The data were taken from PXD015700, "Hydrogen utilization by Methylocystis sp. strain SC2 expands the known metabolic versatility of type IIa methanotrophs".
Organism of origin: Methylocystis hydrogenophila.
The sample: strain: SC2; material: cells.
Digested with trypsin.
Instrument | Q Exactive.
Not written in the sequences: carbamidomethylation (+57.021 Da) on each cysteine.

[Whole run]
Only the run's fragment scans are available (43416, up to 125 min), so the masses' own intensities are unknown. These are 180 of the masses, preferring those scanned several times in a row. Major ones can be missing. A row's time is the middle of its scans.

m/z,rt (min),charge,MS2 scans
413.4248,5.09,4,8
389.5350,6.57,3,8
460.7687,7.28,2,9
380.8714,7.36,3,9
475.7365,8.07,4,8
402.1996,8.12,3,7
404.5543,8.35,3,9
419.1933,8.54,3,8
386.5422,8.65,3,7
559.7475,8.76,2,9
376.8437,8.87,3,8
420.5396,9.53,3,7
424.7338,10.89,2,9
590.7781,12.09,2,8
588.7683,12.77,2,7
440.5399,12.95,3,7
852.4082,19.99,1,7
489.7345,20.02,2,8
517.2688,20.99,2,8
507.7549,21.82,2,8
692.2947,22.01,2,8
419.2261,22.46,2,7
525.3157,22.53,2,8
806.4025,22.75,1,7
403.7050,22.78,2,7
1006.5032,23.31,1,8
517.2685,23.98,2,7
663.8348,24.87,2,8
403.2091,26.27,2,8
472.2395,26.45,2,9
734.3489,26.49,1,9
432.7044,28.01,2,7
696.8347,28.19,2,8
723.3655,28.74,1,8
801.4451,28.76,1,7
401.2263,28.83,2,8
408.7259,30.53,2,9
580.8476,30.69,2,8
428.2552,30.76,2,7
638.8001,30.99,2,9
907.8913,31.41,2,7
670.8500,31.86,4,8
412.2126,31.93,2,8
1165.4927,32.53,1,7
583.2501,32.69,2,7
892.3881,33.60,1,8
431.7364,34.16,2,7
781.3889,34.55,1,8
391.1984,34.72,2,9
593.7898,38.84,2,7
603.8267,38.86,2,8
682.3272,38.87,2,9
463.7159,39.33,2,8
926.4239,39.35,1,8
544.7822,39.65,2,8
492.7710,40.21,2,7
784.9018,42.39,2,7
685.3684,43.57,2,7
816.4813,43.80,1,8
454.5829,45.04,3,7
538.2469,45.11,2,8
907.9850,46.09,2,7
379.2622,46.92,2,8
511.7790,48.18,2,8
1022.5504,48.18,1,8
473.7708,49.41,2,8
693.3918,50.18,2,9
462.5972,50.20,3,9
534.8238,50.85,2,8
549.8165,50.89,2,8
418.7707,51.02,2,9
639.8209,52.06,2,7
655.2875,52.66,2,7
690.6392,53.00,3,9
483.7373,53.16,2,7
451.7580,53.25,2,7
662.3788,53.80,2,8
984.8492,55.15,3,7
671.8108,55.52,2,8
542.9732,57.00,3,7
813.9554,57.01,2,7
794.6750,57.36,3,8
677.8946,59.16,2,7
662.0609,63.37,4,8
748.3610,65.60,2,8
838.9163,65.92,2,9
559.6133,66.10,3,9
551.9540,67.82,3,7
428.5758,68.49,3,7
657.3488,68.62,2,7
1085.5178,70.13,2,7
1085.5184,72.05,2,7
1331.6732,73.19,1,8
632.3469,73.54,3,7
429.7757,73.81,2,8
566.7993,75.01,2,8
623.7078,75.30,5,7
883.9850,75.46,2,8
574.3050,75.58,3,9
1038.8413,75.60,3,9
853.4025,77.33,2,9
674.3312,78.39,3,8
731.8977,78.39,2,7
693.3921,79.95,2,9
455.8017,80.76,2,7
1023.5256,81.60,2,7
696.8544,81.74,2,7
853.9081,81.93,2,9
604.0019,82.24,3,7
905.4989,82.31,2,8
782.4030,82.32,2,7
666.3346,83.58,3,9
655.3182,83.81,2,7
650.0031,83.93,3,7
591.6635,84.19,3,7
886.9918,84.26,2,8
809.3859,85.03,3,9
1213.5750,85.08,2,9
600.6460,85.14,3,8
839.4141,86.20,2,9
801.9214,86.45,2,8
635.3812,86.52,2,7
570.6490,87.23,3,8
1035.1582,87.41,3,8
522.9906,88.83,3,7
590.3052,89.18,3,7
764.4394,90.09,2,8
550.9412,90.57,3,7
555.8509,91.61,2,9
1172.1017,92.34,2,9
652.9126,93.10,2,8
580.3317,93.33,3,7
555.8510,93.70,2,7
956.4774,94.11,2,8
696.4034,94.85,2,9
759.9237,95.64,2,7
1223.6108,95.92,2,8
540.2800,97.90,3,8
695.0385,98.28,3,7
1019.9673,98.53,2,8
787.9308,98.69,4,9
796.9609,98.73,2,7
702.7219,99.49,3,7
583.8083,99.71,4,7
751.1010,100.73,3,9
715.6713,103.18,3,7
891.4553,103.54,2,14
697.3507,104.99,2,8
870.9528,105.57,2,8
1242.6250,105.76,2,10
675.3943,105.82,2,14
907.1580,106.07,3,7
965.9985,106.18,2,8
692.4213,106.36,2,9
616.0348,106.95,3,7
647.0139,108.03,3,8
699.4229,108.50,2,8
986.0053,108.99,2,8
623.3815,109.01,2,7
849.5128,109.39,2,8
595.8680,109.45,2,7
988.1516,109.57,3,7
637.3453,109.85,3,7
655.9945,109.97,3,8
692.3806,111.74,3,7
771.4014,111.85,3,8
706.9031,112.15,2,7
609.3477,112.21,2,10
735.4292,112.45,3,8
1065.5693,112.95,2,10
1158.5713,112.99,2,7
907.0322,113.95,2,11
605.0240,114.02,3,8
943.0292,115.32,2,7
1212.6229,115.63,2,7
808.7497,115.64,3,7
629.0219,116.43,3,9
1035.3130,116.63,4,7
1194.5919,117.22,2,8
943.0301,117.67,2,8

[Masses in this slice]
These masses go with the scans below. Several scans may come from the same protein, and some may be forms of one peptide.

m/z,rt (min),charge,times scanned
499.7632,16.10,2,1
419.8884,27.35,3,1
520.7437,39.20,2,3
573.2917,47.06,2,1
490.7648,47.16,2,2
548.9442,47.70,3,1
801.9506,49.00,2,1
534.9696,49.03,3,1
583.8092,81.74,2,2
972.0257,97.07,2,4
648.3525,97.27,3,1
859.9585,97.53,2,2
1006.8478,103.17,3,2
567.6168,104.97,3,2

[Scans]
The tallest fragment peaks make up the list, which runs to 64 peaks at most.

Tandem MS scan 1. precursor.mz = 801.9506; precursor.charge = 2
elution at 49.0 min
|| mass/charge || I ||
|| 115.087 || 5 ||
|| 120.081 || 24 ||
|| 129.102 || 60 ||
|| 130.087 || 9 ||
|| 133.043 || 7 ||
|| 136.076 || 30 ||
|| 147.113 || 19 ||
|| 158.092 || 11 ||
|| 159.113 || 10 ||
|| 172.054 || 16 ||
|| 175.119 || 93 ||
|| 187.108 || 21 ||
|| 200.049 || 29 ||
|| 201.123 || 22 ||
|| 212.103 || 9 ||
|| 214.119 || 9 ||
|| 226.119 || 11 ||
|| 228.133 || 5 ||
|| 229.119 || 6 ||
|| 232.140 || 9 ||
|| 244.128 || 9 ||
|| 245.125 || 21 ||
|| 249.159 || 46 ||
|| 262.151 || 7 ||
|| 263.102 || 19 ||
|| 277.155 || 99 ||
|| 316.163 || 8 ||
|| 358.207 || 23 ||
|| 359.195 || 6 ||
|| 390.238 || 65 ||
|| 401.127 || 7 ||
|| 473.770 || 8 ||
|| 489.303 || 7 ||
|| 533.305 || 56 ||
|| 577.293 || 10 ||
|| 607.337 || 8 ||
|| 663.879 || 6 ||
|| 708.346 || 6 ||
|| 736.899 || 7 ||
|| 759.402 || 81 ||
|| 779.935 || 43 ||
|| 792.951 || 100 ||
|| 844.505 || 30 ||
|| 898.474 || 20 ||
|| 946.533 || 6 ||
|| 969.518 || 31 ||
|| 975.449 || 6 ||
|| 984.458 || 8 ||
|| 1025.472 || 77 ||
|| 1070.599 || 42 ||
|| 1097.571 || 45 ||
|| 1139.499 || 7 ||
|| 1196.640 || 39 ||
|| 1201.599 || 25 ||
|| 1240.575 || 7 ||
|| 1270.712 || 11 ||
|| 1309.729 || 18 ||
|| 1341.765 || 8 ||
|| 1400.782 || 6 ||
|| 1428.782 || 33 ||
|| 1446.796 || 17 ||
Candidate: LYIVQARPETVASR [confident]
Source protein: Phosphoenolpyruvate synthase (ppsA, A0ABX6EJI6, Methylocystis rosea)
Ions assigned: 136.076 -> Imm-Y; 158.092 -> y1-NH3; 175.119 -> y1; 201.123 -> internal TV; 228.133 -> internal VQ; 245.125 -> y2-NH3; 249.159 -> a2; 262.151 -> y2; 277.155 -> b2; 316.163 -> y3-NH3; 359.195 -> internal TVAS; 390.238 -> b3; 489.303 -> b4; 533.305 -> y5; 607.337 -> y11²⁺; 663.879 -> y12²⁺; 736.899 -> y13-NH3²⁺; 759.402 -> y7; 792.951 -> p-H2O²⁺; 844.505 -> b7; 898.474 -> y8-NH3; 969.518 -> y9-NH3; 1070.599 -> b9; 1097.571 -> y10-NH3; 1196.640 -> y11-NH3; 1270.712 -> b11; 1309.729 -> y12-NH3; 1341.765 -> b12; 1400.782 -> a13; 1428.782 -> b13

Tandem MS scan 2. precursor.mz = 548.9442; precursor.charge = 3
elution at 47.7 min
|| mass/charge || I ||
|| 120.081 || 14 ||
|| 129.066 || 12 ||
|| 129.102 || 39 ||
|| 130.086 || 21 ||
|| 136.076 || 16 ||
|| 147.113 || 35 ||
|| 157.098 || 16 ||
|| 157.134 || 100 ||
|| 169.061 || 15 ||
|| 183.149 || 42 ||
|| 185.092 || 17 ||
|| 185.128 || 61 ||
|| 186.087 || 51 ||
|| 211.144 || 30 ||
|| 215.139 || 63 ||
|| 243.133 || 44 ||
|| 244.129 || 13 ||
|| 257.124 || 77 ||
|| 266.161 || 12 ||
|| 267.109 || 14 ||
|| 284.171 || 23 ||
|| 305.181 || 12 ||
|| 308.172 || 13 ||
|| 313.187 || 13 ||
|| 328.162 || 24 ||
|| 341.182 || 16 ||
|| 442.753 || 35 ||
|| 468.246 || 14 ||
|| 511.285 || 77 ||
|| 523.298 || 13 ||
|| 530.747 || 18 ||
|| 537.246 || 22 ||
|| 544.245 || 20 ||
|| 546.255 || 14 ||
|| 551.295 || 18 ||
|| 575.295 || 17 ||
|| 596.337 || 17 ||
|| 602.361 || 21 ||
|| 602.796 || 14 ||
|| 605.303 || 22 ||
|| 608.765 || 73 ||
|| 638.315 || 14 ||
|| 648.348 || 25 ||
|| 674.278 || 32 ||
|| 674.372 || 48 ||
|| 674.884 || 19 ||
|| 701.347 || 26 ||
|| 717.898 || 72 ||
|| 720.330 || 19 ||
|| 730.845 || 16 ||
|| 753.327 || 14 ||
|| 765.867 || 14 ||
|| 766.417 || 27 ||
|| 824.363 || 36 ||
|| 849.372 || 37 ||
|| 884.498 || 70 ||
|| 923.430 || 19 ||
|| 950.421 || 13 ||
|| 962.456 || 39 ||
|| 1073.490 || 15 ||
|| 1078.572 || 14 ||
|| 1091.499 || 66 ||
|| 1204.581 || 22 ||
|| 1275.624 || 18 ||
Candidate: LAGQAIEIEDHYSAK [confident]
Source protein: Phosphoenolpyruvate synthase (ppsA, A0ABX6EJI6, Methylocystis rosea)
Ions assigned: 129.102 -> y1-H2O; 130.086 -> y1-NH3; 136.076 -> Imm-Y; 147.113 -> y1; 157.134 -> a2; 185.128 -> b2; 257.124 -> internal AGQ; 305.181 -> y3; 313.187 -> internal QAI; 328.162 -> internal AGQA; 468.246 -> y4; 537.246 -> y9-H2O²⁺; 546.255 -> y9²⁺; 602.796 -> y10²⁺; 605.303 -> y5; 638.315 -> y11²⁺; 720.330 -> y6; 849.372 -> y7; 962.456 -> y8; 1073.490 -> y9-H2O; 1091.499 -> y9; 1204.581 -> y10; 1275.624 -> y11

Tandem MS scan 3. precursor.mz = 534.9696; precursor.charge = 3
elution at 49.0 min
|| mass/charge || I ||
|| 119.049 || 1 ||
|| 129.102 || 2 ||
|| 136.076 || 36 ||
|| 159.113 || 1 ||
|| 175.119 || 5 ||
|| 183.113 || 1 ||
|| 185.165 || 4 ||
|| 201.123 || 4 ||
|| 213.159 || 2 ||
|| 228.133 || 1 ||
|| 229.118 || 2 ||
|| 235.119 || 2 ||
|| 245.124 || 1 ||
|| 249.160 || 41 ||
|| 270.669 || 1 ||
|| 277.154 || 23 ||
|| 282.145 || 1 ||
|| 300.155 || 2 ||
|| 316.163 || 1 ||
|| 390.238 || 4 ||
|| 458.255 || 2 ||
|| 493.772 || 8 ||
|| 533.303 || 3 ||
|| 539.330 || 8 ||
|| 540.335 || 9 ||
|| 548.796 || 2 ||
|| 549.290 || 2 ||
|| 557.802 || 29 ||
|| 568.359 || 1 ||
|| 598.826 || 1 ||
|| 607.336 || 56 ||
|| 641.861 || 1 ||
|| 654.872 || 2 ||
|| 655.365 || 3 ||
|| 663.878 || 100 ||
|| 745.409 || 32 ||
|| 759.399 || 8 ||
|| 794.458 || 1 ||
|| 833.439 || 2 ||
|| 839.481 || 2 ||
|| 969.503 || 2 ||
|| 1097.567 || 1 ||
Same neutral mass as scan 1, in a different charge state and at about the same time. Shared peaks include that scan's b2, b3, y1, y5, y7, y11²⁺ and y12²⁺.
Candidate: LYIVQARPETVASR [confident]
Source protein: Phosphoenolpyruvate synthase (ppsA, A0ABX6EJI6, Methylocystis rosea)
Ions assigned: 136.076 -> Imm-Y; 175.119 -> y1; 183.113 -> internal TV-H2O; 185.165 -> internal IV-CO; 201.123 -> internal TV; 213.159 -> internal IV; 228.133 -> internal VQ; 245.124 -> y2-NH3; 249.160 -> a2; 277.154 -> b2; 316.163 -> y3-NH3; 390.238 -> b3; 458.255 -> y8²⁺; 493.772 -> y9²⁺; 533.303 -> y5; 548.796 -> y10-H2O²⁺; 549.290 -> y10-NH3²⁺; 557.802 -> y10²⁺; 598.826 -> y11-NH3²⁺; 607.336 -> y11²⁺; 654.872 -> y12-H2O²⁺; 655.365 -> y12-NH3²⁺; 663.878 -> y12²⁺; 745.409 -> y13²⁺; 759.399 -> y7; 969.503 -> y9-NH3; 1097.567 -> y10-NH3

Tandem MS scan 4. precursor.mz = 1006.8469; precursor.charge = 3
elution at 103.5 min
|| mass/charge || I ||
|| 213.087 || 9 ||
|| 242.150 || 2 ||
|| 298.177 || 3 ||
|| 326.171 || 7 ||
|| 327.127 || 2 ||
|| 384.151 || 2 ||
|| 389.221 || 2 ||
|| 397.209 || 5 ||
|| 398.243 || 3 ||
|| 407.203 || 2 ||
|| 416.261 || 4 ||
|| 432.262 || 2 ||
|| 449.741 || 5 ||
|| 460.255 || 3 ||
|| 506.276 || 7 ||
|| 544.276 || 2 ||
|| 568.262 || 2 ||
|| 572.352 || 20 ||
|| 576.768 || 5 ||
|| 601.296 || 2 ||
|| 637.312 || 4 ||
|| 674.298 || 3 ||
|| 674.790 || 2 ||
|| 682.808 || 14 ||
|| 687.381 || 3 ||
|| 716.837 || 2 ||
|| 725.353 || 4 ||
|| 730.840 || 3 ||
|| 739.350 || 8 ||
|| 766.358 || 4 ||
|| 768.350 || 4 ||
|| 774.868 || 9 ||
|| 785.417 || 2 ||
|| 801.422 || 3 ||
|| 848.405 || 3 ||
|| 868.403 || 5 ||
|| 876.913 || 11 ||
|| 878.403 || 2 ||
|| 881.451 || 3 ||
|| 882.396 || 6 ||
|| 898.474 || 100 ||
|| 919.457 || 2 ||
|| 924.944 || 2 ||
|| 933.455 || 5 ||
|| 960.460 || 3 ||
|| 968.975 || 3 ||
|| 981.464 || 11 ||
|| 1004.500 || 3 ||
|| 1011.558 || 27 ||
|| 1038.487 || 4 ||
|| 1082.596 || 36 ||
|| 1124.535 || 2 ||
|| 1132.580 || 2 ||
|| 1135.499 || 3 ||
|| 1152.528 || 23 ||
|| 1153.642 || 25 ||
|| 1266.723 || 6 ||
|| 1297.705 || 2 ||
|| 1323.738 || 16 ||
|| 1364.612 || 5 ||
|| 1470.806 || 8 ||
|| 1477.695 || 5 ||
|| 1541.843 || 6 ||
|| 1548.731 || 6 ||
Candidate: PATHVMMNVGNPDIAFGLAALPNDGVGLAR [confident]
Source protein: Phosphoenolpyruvate synthase (ppsA, A0ABX6EJI6, Methylocystis rosea)
Ions assigned: 213.087 -> internal PD; 242.150 -> a3; 326.171 -> internal PDI; 327.127 -> internal NPD; 384.151 -> internal GNPD; 389.221 -> internal IAFG; 397.209 -> internal PDIA; 407.203 -> b4; 416.261 -> y4; 449.741 -> y9²⁺; 506.276 -> b5; 544.276 -> internal PDIAF; 572.352 -> y6; 576.768 -> b11²⁺; 601.296 -> internal PDIAFG; 637.312 -> b6; 674.298 -> b13-NH3²⁺; 682.808 -> b13²⁺; 687.381 -> y7; 730.840 -> b14-NH3²⁺; 739.350 -> b14²⁺; 766.358 -> b15-NH3²⁺; 768.350 -> b7; 774.868 -> b15²⁺; 801.422 -> y8; 848.405 -> b16²⁺; 868.403 -> b17-NH3²⁺; 876.913 -> b17²⁺; 881.451 -> y9-NH3; 882.396 -> b8; 898.474 -> y9; 924.944 -> b18-NH3²⁺; 933.455 -> b18²⁺; 960.460 -> b19-NH3²⁺; 968.975 -> b19²⁺; 981.464 -> b9; 1004.500 -> b20²⁺; 1011.558 -> y10; 1038.487 -> b10; 1082.596 -> y11; 1124.535 -> a11; 1135.499 -> b11-NH3; 1152.528 -> b11; 1153.642 -> y12; 1266.723 -> y13; 1323.738 -> y14; 1364.612 -> b13; 1470.806 -> y15; 1477.695 -> b14; 1541.843 -> y16; 1548.731 -> b15

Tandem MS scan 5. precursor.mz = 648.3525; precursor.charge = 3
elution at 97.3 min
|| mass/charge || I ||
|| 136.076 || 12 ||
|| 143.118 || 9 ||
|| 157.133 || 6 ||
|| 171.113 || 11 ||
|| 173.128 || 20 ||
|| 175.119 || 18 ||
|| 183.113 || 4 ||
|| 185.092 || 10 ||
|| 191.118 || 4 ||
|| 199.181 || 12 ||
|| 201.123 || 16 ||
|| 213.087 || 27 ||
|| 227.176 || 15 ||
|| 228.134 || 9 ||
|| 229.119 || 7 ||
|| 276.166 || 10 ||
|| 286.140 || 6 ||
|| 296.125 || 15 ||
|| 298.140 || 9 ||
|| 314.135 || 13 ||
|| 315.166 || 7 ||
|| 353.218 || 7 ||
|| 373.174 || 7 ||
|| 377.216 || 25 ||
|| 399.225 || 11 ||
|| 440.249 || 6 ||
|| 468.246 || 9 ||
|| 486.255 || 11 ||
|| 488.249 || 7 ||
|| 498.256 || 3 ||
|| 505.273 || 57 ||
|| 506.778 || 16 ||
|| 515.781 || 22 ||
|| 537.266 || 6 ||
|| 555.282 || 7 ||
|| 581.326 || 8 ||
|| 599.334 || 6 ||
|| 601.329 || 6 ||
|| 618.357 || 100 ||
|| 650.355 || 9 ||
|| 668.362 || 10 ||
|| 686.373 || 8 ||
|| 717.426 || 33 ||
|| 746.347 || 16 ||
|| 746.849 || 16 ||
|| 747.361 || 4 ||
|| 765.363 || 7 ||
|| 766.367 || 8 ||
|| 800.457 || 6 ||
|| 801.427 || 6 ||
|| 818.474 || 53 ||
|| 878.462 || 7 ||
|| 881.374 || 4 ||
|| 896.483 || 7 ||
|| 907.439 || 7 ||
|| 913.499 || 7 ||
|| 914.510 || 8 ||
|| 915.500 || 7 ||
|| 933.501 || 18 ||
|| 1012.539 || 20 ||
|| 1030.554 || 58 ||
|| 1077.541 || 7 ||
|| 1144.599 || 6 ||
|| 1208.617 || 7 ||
Candidate: LGIDSISLNPDTVLQTTR [confident]
Source protein: Phosphoenolpyruvate synthase (ppsA, A0ABX6EJI6, Methylocystis rosea)
Ions assigned: 143.118 -> a2; 171.113 -> b2; 173.128 -> internal SI-CO; 175.119 -> y1; 183.113 -> internal SI-H2O; 185.092 -> internal PD-CO; 201.123 -> internal SI; 213.087 -> internal PD; 228.134 -> internal LN; 229.119 -> internal ID; 276.166 -> y2; 286.140 -> internal GID; 296.125 -> internal PDT-H2O; 314.135 -> internal PDT; 315.166 -> internal SLN; 373.174 -> internal GIDS; 377.216 -> y3; 399.225 -> b4; 468.246 -> b5-H2O; 486.255 -> b5; 488.249 -> y4-NH3; 505.273 -> y4; 506.778 -> y9-H2O²⁺; 515.781 -> y9²⁺; 581.326 -> b6-H2O; 599.334 -> b6; 601.329 -> y5-NH3; 618.357 -> y5; 668.362 -> b7-H2O; 686.373 -> b7; 717.426 -> y6; 800.457 -> y7-H2O; 818.474 -> y7; 878.462 -> y16-NH3²⁺; 913.499 -> b9; 914.510 -> b9+i; 933.501 -> y8; 1012.539 -> y9-H2O; 1030.554 -> y9; 1144.599 -> y10; 1208.617 -> b12-H2O

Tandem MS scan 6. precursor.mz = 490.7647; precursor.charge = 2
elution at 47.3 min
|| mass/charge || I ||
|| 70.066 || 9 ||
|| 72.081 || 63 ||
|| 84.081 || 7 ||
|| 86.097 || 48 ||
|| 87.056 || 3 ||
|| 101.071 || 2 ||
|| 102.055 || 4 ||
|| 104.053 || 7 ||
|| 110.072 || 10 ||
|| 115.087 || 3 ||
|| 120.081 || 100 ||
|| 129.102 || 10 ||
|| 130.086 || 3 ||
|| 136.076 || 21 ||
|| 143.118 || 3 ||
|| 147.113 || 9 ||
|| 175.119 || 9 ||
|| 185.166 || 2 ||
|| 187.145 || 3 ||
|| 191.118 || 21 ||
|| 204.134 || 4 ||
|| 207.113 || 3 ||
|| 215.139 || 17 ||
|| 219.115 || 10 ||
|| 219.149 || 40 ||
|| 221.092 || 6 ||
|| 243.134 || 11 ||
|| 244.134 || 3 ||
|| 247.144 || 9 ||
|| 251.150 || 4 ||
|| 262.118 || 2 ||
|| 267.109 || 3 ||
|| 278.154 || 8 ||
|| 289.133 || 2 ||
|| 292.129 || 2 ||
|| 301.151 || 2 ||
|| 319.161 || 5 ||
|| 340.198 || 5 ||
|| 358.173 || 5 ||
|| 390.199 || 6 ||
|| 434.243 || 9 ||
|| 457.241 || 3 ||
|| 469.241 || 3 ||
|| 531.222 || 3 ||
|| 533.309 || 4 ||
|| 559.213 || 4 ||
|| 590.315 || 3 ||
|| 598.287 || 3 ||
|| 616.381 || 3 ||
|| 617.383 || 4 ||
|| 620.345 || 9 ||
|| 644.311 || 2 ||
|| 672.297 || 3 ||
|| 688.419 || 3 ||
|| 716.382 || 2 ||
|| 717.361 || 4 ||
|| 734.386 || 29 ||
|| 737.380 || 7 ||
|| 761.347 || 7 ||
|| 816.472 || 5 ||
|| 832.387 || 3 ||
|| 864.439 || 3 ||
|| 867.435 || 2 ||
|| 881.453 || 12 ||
Candidate: VFNSVGVMK [confident]
Source protein: Phosphoenolpyruvate synthase (ppsA, A0ABX6EJI6, Methylocystis rosea)
Ions assigned: 72.081 -> Imm-V; 84.081 -> Imm-K-NH3; 87.056 -> Imm-N; 104.053 -> Imm-M; 120.081 -> Imm-F; 129.102 -> y1-H2O; 130.086 -> y1-NH3; 147.113 -> y1; 219.149 -> a2; 247.144 -> b2; 262.118 -> internal FN; 278.154 -> y2; 301.151 -> internal NSV; 358.173 -> internal NSVG; 434.243 -> y4; 533.309 -> y5; 620.345 -> y6; 716.382 -> y7-H2O; 717.361 -> y7-NH3; 734.386 -> y7; 881.453 -> y8

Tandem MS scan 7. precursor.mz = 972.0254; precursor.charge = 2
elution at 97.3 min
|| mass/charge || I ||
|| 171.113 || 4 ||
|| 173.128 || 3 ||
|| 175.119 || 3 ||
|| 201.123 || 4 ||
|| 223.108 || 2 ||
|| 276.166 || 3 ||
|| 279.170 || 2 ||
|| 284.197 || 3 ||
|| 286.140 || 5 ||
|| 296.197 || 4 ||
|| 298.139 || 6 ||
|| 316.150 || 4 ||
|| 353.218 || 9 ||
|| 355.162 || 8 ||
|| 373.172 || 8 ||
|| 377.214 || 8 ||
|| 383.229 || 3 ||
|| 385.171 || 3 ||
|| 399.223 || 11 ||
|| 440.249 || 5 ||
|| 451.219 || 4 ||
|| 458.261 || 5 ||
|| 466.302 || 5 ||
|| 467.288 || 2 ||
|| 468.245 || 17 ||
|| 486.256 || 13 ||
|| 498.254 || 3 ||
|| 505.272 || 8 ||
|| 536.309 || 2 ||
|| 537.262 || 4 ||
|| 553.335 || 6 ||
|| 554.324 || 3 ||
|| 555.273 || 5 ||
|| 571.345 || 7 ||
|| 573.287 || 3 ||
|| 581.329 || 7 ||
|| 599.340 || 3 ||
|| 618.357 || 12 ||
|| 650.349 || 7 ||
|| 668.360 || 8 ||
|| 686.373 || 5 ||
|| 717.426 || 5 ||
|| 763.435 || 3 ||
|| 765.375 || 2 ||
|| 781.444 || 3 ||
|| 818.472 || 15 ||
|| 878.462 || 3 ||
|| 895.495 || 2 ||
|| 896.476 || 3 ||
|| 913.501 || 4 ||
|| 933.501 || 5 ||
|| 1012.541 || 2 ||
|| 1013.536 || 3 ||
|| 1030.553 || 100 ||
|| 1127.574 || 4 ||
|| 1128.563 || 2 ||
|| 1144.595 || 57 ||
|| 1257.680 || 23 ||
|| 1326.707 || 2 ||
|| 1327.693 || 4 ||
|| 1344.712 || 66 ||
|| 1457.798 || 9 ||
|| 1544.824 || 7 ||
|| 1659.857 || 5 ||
Same neutral mass as scan 5, in a different charge state and at about the same time. Shared peaks include that scan's y3, y4, y5, y6, y7, y8, y9 and y10.
Candidate: LGIDSISLNPDTVLQTTR [confident]
Source protein: Phosphoenolpyruvate synthase (ppsA, A0ABX6EJI6, Methylocystis rosea)
Ions assigned: 171.113 -> b2; 173.128 -> internal SI-CO; 175.119 -> y1; 201.123 -> internal SI; 276.166 -> y2; 284.197 -> b3; 286.140 -> internal GID; 298.139 -> internal IDS-H2O; 316.150 -> internal IDS; 373.172 -> internal GIDS; 377.214 -> y3; 399.223 -> b4; 458.261 -> a5; 468.245 -> b5-H2O; 486.256 -> b5; 505.272 -> y4; 571.345 -> a6; 581.329 -> b6-H2O; 599.340 -> b6; 618.357 -> y5; 668.360 -> b7-H2O; 686.373 -> b7; 717.426 -> y6; 781.444 -> b8-H2O; 818.472 -> y7; 878.462 -> y16-NH3²⁺; 895.495 -> b9-H2O; 896.476 -> b9-NH3; 913.501 -> b9; 933.501 -> y8; 1012.541 -> y9-H2O; 1013.536 -> y9-NH3; 1030.553 -> y9; 1127.574 -> y10-NH3; 1144.595 -> y10; 1257.680 -> y11; 1326.707 -> y12-H2O; 1327.693 -> y12-NH3; 1344.712 -> y12; 1457.798 -> y13; 1544.824 -> y14; 1659.857 -> y15

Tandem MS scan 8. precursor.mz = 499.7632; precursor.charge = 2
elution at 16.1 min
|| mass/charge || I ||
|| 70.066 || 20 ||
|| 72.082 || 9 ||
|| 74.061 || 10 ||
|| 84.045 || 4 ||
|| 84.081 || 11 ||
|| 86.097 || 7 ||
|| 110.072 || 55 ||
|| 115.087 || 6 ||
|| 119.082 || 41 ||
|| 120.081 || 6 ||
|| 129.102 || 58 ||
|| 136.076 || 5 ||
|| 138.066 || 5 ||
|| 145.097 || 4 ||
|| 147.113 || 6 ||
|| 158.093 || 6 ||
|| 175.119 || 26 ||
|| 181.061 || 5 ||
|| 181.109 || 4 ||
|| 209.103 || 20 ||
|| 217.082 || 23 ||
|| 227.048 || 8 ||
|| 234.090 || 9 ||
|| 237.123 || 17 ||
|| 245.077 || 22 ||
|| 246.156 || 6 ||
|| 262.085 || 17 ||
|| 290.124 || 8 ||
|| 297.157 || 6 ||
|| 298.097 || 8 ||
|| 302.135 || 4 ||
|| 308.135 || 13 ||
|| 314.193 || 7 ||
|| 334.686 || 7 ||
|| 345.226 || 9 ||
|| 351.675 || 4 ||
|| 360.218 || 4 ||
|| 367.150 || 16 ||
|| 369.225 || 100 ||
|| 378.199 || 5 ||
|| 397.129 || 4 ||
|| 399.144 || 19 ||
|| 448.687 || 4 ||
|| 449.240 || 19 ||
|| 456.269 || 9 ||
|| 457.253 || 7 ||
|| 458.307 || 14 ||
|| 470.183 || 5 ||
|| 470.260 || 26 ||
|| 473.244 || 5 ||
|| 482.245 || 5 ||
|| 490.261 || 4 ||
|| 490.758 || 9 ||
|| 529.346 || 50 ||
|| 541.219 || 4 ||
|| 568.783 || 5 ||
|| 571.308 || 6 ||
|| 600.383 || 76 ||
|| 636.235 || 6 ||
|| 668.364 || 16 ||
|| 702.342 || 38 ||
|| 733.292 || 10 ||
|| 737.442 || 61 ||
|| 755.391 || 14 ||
Candidate: TCHAAIVAR [confident]
Source protein: Phosphoenolpyruvate synthase (ppsA, A0ABX6EJI6, Methylocystis rosea)
Ions assigned: 72.082 -> Imm-V; 74.061 -> a1; 86.097 -> Imm-L/I; 110.072 -> Imm-H; 158.093 -> y1-NH3; 175.119 -> y1; 181.109 -> internal HA-CO; 209.103 -> internal HA; 234.090 -> a2; 246.156 -> y2; 262.085 -> b2; 298.097 -> internal CH; 345.226 -> y3; 369.225 -> y7²⁺; 399.144 -> b3; 449.240 -> y8²⁺; 458.307 -> y4; 470.183 -> b4; 490.758 -> p-H2O²⁺; 529.346 -> y5; 541.219 -> b5; 600.383 -> y6; 737.442 -> y7

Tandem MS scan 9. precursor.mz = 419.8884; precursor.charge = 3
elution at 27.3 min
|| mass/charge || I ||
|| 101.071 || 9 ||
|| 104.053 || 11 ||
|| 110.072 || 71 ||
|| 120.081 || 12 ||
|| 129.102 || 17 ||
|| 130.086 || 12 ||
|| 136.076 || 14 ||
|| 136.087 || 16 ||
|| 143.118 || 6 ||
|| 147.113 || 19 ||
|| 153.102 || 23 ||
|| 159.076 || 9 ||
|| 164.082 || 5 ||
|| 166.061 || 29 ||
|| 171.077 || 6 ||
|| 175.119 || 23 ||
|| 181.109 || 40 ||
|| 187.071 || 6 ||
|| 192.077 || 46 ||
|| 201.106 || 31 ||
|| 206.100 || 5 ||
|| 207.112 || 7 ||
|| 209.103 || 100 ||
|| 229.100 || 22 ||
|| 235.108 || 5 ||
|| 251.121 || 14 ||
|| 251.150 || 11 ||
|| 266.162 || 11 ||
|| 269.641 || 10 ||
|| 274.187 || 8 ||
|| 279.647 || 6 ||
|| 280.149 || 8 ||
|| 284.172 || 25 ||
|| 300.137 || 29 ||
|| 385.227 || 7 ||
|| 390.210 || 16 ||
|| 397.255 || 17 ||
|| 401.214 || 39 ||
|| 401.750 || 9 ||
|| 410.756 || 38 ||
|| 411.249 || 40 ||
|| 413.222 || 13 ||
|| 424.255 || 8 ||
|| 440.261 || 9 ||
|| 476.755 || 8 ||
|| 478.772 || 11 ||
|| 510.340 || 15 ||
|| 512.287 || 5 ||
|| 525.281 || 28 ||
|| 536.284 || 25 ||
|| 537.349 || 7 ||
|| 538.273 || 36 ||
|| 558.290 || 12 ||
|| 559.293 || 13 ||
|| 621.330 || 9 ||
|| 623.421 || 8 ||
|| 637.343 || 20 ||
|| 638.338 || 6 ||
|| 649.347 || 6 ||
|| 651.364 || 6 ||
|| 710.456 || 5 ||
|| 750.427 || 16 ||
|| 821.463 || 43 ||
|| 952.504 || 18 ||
Candidate: AHPMALVHPER [confident]
Source protein: Phosphoenolpyruvate synthase (ppsA, A0ABX6EJI6, Methylocystis rosea)
Ions assigned: 104.053 -> Imm-M; 110.072 -> Imm-H; 175.119 -> y1; 181.109 -> a2; 201.106 -> internal PM-CO; 209.103 -> b2; 229.100 -> internal PM; 269.641 -> y4²⁺; 300.137 -> internal PMA; 401.214 -> y3; 413.222 -> internal PMAL; 476.755 -> y8²⁺; 512.287 -> internal PMALV; 525.281 -> y9²⁺; 538.273 -> y4; 637.343 -> y5; 649.347 -> internal PMALVH; 750.427 -> y6; 821.463 -> y7; 952.504 -> y8

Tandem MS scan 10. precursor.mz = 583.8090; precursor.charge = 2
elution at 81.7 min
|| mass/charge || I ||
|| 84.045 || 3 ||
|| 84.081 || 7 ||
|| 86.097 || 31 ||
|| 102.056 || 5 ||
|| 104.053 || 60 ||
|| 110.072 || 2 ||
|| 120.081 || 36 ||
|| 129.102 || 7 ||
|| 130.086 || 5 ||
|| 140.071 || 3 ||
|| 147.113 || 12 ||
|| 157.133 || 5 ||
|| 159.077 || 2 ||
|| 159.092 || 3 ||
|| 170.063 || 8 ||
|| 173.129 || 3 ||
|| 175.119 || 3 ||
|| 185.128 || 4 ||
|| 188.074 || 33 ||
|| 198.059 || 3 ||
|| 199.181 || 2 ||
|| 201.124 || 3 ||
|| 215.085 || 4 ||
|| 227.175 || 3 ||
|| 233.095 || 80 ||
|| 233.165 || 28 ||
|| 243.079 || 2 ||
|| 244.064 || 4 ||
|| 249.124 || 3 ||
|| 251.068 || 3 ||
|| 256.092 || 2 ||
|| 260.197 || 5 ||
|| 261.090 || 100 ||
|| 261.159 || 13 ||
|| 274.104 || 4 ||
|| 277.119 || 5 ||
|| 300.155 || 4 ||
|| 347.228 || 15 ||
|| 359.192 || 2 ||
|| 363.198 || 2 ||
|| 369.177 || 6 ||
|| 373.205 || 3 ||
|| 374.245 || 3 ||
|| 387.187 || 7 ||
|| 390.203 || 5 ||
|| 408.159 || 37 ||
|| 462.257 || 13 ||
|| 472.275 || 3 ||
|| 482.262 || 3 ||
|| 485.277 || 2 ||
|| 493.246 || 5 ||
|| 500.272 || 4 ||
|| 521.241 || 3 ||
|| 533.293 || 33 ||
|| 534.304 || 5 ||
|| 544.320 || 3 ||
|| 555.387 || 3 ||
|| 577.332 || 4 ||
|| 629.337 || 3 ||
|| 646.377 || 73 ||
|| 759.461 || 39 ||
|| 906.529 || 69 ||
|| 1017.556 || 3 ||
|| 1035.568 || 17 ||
Candidate: MEFIIADSIK [confident]
Source protein: Phosphoenolpyruvate synthase (ppsA, A0ABX6EJI6, Methylocystis rosea)
Ions assigned: 84.045 -> Imm-E-H2O; 84.081 -> Imm-K-NH3; 86.097 -> Imm-L/I; 102.056 -> Imm-E; 104.053 -> Imm-M; 120.081 -> Imm-F; 129.102 -> y1-H2O; 130.086 -> y1-NH3; 147.113 -> y1; 157.133 -> internal IA-CO; 173.129 -> internal SI-CO; 185.128 -> internal IA; 199.181 -> internal II-CO; 201.124 -> internal SI; 227.175 -> internal II; 233.095 -> a2; 233.165 -> internal FI-CO; 243.079 -> b2-H2O; 249.124 -> internal EF-CO; 256.092 -> internal ADS-H2O; 260.197 -> y2; 261.090 -> b2; 261.159 -> internal FI; 274.104 -> internal ADS; 277.119 -> internal EF; 300.155 -> internal IAD; 347.228 -> y3; 374.245 -> internal FII; 387.187 -> internal IADS; 390.203 -> internal EFI; 408.159 -> b3; 462.257 -> y4; 493.246 -> a4; 521.241 -> b4; 533.293 -> y5; 646.377 -> y6; 759.461 -> y7; 906.529 -> y8; 1017.556 -> y9-H2O; 1035.568 -> y9

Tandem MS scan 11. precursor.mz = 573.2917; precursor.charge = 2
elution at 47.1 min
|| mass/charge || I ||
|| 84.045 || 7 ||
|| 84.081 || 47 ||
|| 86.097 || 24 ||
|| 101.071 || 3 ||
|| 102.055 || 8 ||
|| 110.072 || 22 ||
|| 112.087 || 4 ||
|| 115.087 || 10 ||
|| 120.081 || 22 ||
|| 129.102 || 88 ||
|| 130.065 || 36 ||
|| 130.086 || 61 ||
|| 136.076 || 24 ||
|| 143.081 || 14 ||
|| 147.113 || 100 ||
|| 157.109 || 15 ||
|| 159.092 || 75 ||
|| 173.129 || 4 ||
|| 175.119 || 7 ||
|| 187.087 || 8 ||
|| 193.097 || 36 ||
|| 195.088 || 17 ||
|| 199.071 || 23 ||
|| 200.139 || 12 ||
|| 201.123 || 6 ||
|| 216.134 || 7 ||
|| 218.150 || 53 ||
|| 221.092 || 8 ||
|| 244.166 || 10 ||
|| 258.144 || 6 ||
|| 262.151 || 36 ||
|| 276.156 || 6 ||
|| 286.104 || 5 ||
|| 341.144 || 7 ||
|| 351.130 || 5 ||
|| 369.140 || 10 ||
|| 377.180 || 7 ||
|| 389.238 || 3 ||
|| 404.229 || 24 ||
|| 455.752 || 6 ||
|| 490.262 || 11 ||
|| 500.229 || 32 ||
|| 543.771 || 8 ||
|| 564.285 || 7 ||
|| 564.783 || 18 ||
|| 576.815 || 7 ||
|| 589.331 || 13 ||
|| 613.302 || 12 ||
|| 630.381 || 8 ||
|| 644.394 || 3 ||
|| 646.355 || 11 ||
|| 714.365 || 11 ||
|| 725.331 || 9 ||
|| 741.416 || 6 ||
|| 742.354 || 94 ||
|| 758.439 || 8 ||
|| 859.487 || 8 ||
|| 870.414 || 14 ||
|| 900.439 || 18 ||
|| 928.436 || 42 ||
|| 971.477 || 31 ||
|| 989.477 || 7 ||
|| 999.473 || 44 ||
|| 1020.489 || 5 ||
Candidate: RPMDIEWAK [confident]
Source protein: Phosphoenolpyruvate synthase (ppsA, A0ABX6EJI6, Methylocystis rosea)
Ions assigned: 84.045 -> Imm-E-H2O; 84.081 -> Imm-K-NH3; 86.097 -> Imm-L/I; 102.055 -> Imm-E; 112.087 -> Imm-R-NH3; 129.102 -> y1-H2O; 130.086 -> y1-NH3; 147.113 -> y1; 159.092 -> Imm-W; 200.139 -> y2-H2O; 201.123 -> y2-NH3; 218.150 -> y2; 404.229 -> y3; 500.229 -> b4; 564.285 -> p-H2O²⁺; 564.783 -> p-NH3²⁺; 646.355 -> y5; 714.365 -> a6; 725.331 -> b6-NH3; 742.354 -> b6; 900.439 -> a7; 928.436 -> b7; 971.477 -> a8; 989.477 -> y8; 999.473 -> b8

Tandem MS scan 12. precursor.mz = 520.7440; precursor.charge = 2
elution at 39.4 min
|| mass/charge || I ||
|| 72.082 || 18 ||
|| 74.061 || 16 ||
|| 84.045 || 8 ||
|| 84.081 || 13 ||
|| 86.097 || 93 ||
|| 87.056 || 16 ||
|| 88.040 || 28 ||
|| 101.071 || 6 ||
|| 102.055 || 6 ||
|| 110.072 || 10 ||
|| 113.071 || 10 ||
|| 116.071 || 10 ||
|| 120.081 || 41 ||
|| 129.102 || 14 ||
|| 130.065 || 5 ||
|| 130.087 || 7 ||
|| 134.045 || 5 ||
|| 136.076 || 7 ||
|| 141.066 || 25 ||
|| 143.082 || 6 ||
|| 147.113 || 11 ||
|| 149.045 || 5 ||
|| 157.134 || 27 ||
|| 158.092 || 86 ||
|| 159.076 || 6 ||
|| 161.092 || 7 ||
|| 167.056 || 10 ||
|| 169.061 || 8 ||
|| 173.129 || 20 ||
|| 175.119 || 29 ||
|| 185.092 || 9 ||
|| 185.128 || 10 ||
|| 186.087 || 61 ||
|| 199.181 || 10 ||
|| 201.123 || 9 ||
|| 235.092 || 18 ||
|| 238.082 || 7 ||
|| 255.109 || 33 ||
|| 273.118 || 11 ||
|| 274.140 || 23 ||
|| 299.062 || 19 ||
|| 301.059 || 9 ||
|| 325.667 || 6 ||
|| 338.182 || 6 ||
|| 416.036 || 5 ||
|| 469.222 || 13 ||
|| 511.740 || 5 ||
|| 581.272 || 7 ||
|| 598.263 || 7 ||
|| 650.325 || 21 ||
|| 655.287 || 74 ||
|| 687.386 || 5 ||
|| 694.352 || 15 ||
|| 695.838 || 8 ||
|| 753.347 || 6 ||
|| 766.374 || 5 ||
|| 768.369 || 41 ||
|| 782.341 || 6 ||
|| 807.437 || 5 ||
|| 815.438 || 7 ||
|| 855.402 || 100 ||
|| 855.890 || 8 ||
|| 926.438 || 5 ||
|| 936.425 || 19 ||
Candidate: NASLGEMYR [confident]
Source protein: Phosphoenolpyruvate synthase (ppsA, A0ABX6EJI6, Methylocystis rosea)
Ions assigned: 84.045 -> Imm-E-H2O; 86.097 -> Imm-L/I; 87.056 -> a1; 102.055 -> Imm-E; 136.076 -> Imm-Y; 141.066 -> internal AS-H2O; 158.092 -> a2; 159.076 -> internal AS; 169.061 -> b2-NH3; 173.129 -> internal SL-CO; 175.119 -> y1; 186.087 -> b2; 201.123 -> internal SL; 255.109 -> b3-H2O; 273.118 -> b3; 338.182 -> y2; 469.222 -> y3; 511.740 -> p-H2O²⁺; 598.263 -> y4; 655.287 -> y5; 768.369 -> y6; 855.402 -> y7; 926.438 -> y8

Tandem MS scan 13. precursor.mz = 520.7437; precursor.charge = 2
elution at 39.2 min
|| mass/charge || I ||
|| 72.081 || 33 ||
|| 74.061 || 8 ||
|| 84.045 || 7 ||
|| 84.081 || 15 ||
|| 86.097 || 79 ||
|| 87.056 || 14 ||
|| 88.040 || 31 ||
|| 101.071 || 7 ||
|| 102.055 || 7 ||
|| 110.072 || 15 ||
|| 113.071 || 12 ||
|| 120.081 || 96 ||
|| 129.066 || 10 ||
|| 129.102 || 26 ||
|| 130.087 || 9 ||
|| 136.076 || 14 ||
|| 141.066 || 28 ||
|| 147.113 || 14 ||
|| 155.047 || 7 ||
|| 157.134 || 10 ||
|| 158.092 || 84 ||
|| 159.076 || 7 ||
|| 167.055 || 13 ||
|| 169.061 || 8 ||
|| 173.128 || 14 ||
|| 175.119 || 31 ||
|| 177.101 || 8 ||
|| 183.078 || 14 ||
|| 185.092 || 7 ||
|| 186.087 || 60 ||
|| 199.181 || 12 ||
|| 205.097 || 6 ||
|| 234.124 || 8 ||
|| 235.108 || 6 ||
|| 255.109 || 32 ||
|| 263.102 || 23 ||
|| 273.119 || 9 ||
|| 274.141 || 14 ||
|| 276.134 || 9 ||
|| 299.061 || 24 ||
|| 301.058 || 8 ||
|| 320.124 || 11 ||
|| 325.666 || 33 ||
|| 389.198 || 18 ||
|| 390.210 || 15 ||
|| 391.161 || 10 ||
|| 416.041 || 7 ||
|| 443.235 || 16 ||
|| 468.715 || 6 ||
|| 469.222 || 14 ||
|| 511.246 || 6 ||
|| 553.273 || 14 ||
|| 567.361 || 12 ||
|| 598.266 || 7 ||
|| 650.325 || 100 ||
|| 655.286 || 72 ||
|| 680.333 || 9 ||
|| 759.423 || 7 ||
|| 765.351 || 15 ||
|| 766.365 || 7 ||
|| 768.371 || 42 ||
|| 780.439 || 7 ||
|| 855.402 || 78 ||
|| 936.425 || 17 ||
The same precursor as scan 12 and at about the same time. The peaks in common include that scan's b2, b3, y1, y3, y4, y5, y6 and y7.
Candidate: NASLGEMYR [confident]
Source protein: Phosphoenolpyruvate synthase (ppsA, A0ABX6EJI6, Methylocystis rosea)
Ions assigned: 84.045 -> Imm-E-H2O; 86.097 -> Imm-L/I; 87.056 -> a1; 102.055 -> Imm-E; 136.076 -> Imm-Y; 158.092 -> a2; 169.061 -> b2-NH3; 175.119 -> y1; 186.087 -> b2; 255.109 -> b3-H2O; 273.119 -> b3; 469.222 -> y3; 598.266 -> y4; 655.286 -> y5; 768.371 -> y6; 855.402 -> y7
Probably mixed in: AGFDPYGASR, charge 2, m/z 520.74; its peaks: 129.066 -> b2; 276.134 -> b3; 390.210 -> y4; 391.161 -> b4; 553.273 -> y5; 650.325 -> y6; 765.351 -> y7

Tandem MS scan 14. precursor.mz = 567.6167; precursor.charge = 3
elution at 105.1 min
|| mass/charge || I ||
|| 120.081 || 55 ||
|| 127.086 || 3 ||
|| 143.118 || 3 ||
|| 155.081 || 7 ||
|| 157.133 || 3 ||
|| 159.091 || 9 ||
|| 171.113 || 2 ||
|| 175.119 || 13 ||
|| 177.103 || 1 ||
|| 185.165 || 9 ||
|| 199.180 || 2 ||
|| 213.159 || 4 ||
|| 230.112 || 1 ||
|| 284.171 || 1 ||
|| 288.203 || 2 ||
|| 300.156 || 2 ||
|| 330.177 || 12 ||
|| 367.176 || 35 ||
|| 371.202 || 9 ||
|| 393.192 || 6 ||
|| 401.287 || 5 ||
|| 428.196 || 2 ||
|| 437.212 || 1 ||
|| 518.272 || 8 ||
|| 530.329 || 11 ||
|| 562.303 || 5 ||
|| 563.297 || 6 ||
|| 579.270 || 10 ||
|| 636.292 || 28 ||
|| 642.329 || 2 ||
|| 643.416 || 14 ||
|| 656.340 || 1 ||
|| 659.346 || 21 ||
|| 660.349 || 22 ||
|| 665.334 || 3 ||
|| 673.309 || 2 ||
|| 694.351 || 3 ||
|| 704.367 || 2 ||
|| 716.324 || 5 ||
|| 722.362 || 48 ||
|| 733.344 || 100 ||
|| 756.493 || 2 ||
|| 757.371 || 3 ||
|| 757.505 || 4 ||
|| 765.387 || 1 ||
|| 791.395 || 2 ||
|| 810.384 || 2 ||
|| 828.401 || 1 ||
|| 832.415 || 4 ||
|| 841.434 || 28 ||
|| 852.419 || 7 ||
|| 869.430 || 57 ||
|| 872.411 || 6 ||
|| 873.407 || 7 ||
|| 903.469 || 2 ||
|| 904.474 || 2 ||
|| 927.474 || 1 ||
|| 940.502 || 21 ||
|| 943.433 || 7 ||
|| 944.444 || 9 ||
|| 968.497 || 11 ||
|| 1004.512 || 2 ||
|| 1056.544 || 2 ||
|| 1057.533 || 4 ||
Candidate: no peptide assigned

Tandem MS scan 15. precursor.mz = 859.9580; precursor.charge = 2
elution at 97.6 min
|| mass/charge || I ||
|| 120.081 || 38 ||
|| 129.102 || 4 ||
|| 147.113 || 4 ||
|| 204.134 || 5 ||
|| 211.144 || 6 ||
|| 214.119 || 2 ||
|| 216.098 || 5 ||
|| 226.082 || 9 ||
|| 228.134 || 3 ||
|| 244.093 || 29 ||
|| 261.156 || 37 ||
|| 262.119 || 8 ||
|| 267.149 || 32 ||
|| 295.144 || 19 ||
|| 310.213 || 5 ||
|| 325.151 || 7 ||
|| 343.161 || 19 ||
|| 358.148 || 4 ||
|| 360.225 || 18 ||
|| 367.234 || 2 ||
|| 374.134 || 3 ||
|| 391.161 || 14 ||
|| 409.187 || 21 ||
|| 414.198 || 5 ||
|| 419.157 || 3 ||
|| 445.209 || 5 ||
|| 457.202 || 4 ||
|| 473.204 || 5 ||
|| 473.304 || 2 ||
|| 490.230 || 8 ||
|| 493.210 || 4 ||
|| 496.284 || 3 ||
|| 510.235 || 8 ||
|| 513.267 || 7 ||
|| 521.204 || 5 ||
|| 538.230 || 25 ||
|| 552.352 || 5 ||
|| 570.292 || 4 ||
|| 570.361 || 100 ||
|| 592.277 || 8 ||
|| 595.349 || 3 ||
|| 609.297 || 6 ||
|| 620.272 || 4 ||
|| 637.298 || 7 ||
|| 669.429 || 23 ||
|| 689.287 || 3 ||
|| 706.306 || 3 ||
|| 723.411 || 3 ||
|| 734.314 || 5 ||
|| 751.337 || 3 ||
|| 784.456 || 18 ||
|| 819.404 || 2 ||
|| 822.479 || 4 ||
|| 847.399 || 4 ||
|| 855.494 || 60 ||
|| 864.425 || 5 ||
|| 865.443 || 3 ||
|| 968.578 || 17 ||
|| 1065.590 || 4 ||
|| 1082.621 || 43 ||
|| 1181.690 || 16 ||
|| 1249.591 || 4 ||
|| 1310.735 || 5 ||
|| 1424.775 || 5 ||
Candidate: FFNEVNIADVPLVGGK [confident]
Source protein: a variant or close relative of Phosphoenolpyruvate synthase (ppsA, A0ABX6EJI6, Methylocystis rosea)
Ions assigned: 120.081 -> Imm-F; 129.102 -> y1-H2O; 147.113 -> y1; 204.134 -> y2; 211.144 -> internal PL; 214.119 -> internal VN; 216.098 -> internal NE-CO; 226.082 -> internal NE-H2O; 228.134 -> internal NI; 244.093 -> internal NE; 261.156 -> y3; 262.119 -> internal FN; 267.149 -> a2; 295.144 -> b2; 310.213 -> internal VPL; 325.151 -> internal NEV-H2O; 343.161 -> internal NEV; 360.225 -> y4; 367.234 -> internal PLVG; 391.161 -> internal FNE; 409.187 -> b3; 414.198 -> internal NIAD; 457.202 -> internal NEVN; 473.304 -> y5; 490.230 -> internal FNEV; 510.235 -> a4; 521.204 -> b4-NH3; 538.230 -> b4; 570.361 -> y6; 620.272 -> b5-NH3; 637.298 -> b5; 669.429 -> y7; 734.314 -> b6-NH3; 751.337 -> b6; 784.456 -> y8; 847.399 -> b7-NH3; 855.494 -> y9; 864.425 -> b7; 968.578 -> y10; 1065.590 -> y11-NH3; 1082.621 -> y11; 1181.690 -> y12; 1310.735 -> y13; 1424.775 -> y14

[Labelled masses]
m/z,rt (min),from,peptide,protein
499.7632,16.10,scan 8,TCHAAIVAR,ppsA
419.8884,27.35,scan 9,AHPMALVHPER,ppsA
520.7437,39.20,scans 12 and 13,NASLGEMYR,ppsA
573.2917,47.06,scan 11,RPMDIEWAK,ppsA
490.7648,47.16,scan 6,VFNSVGVMK,ppsA
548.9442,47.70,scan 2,LAGQAIEIEDHYSAK,ppsA
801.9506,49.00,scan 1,LYIVQARPETVASR,ppsA
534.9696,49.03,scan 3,LYIVQARPETVASR,ppsA
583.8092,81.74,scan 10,MEFIIADSIK,ppsA
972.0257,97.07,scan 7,LGIDSISLNPDTVLQTTR,ppsA
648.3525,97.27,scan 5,LGIDSISLNPDTVLQTTR,ppsA
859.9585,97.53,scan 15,FFNEVNIADVPLVGGK,a variant or close relative of ppsA
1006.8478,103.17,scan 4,PATHVMMNVGNPDIAFGLAALPNDGVGLAR,ppsA
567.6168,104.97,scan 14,unknown,-

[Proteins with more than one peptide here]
- Scans 1, 2, 3, 4, 5, 6, 7, 8, 9, 10, 11, 12, 13 and 15: 11 peptides of Phosphoenolpyruvate synthase (ppsA, A0ABX6EJI6, Methylocystis rosea) or of its close relatives.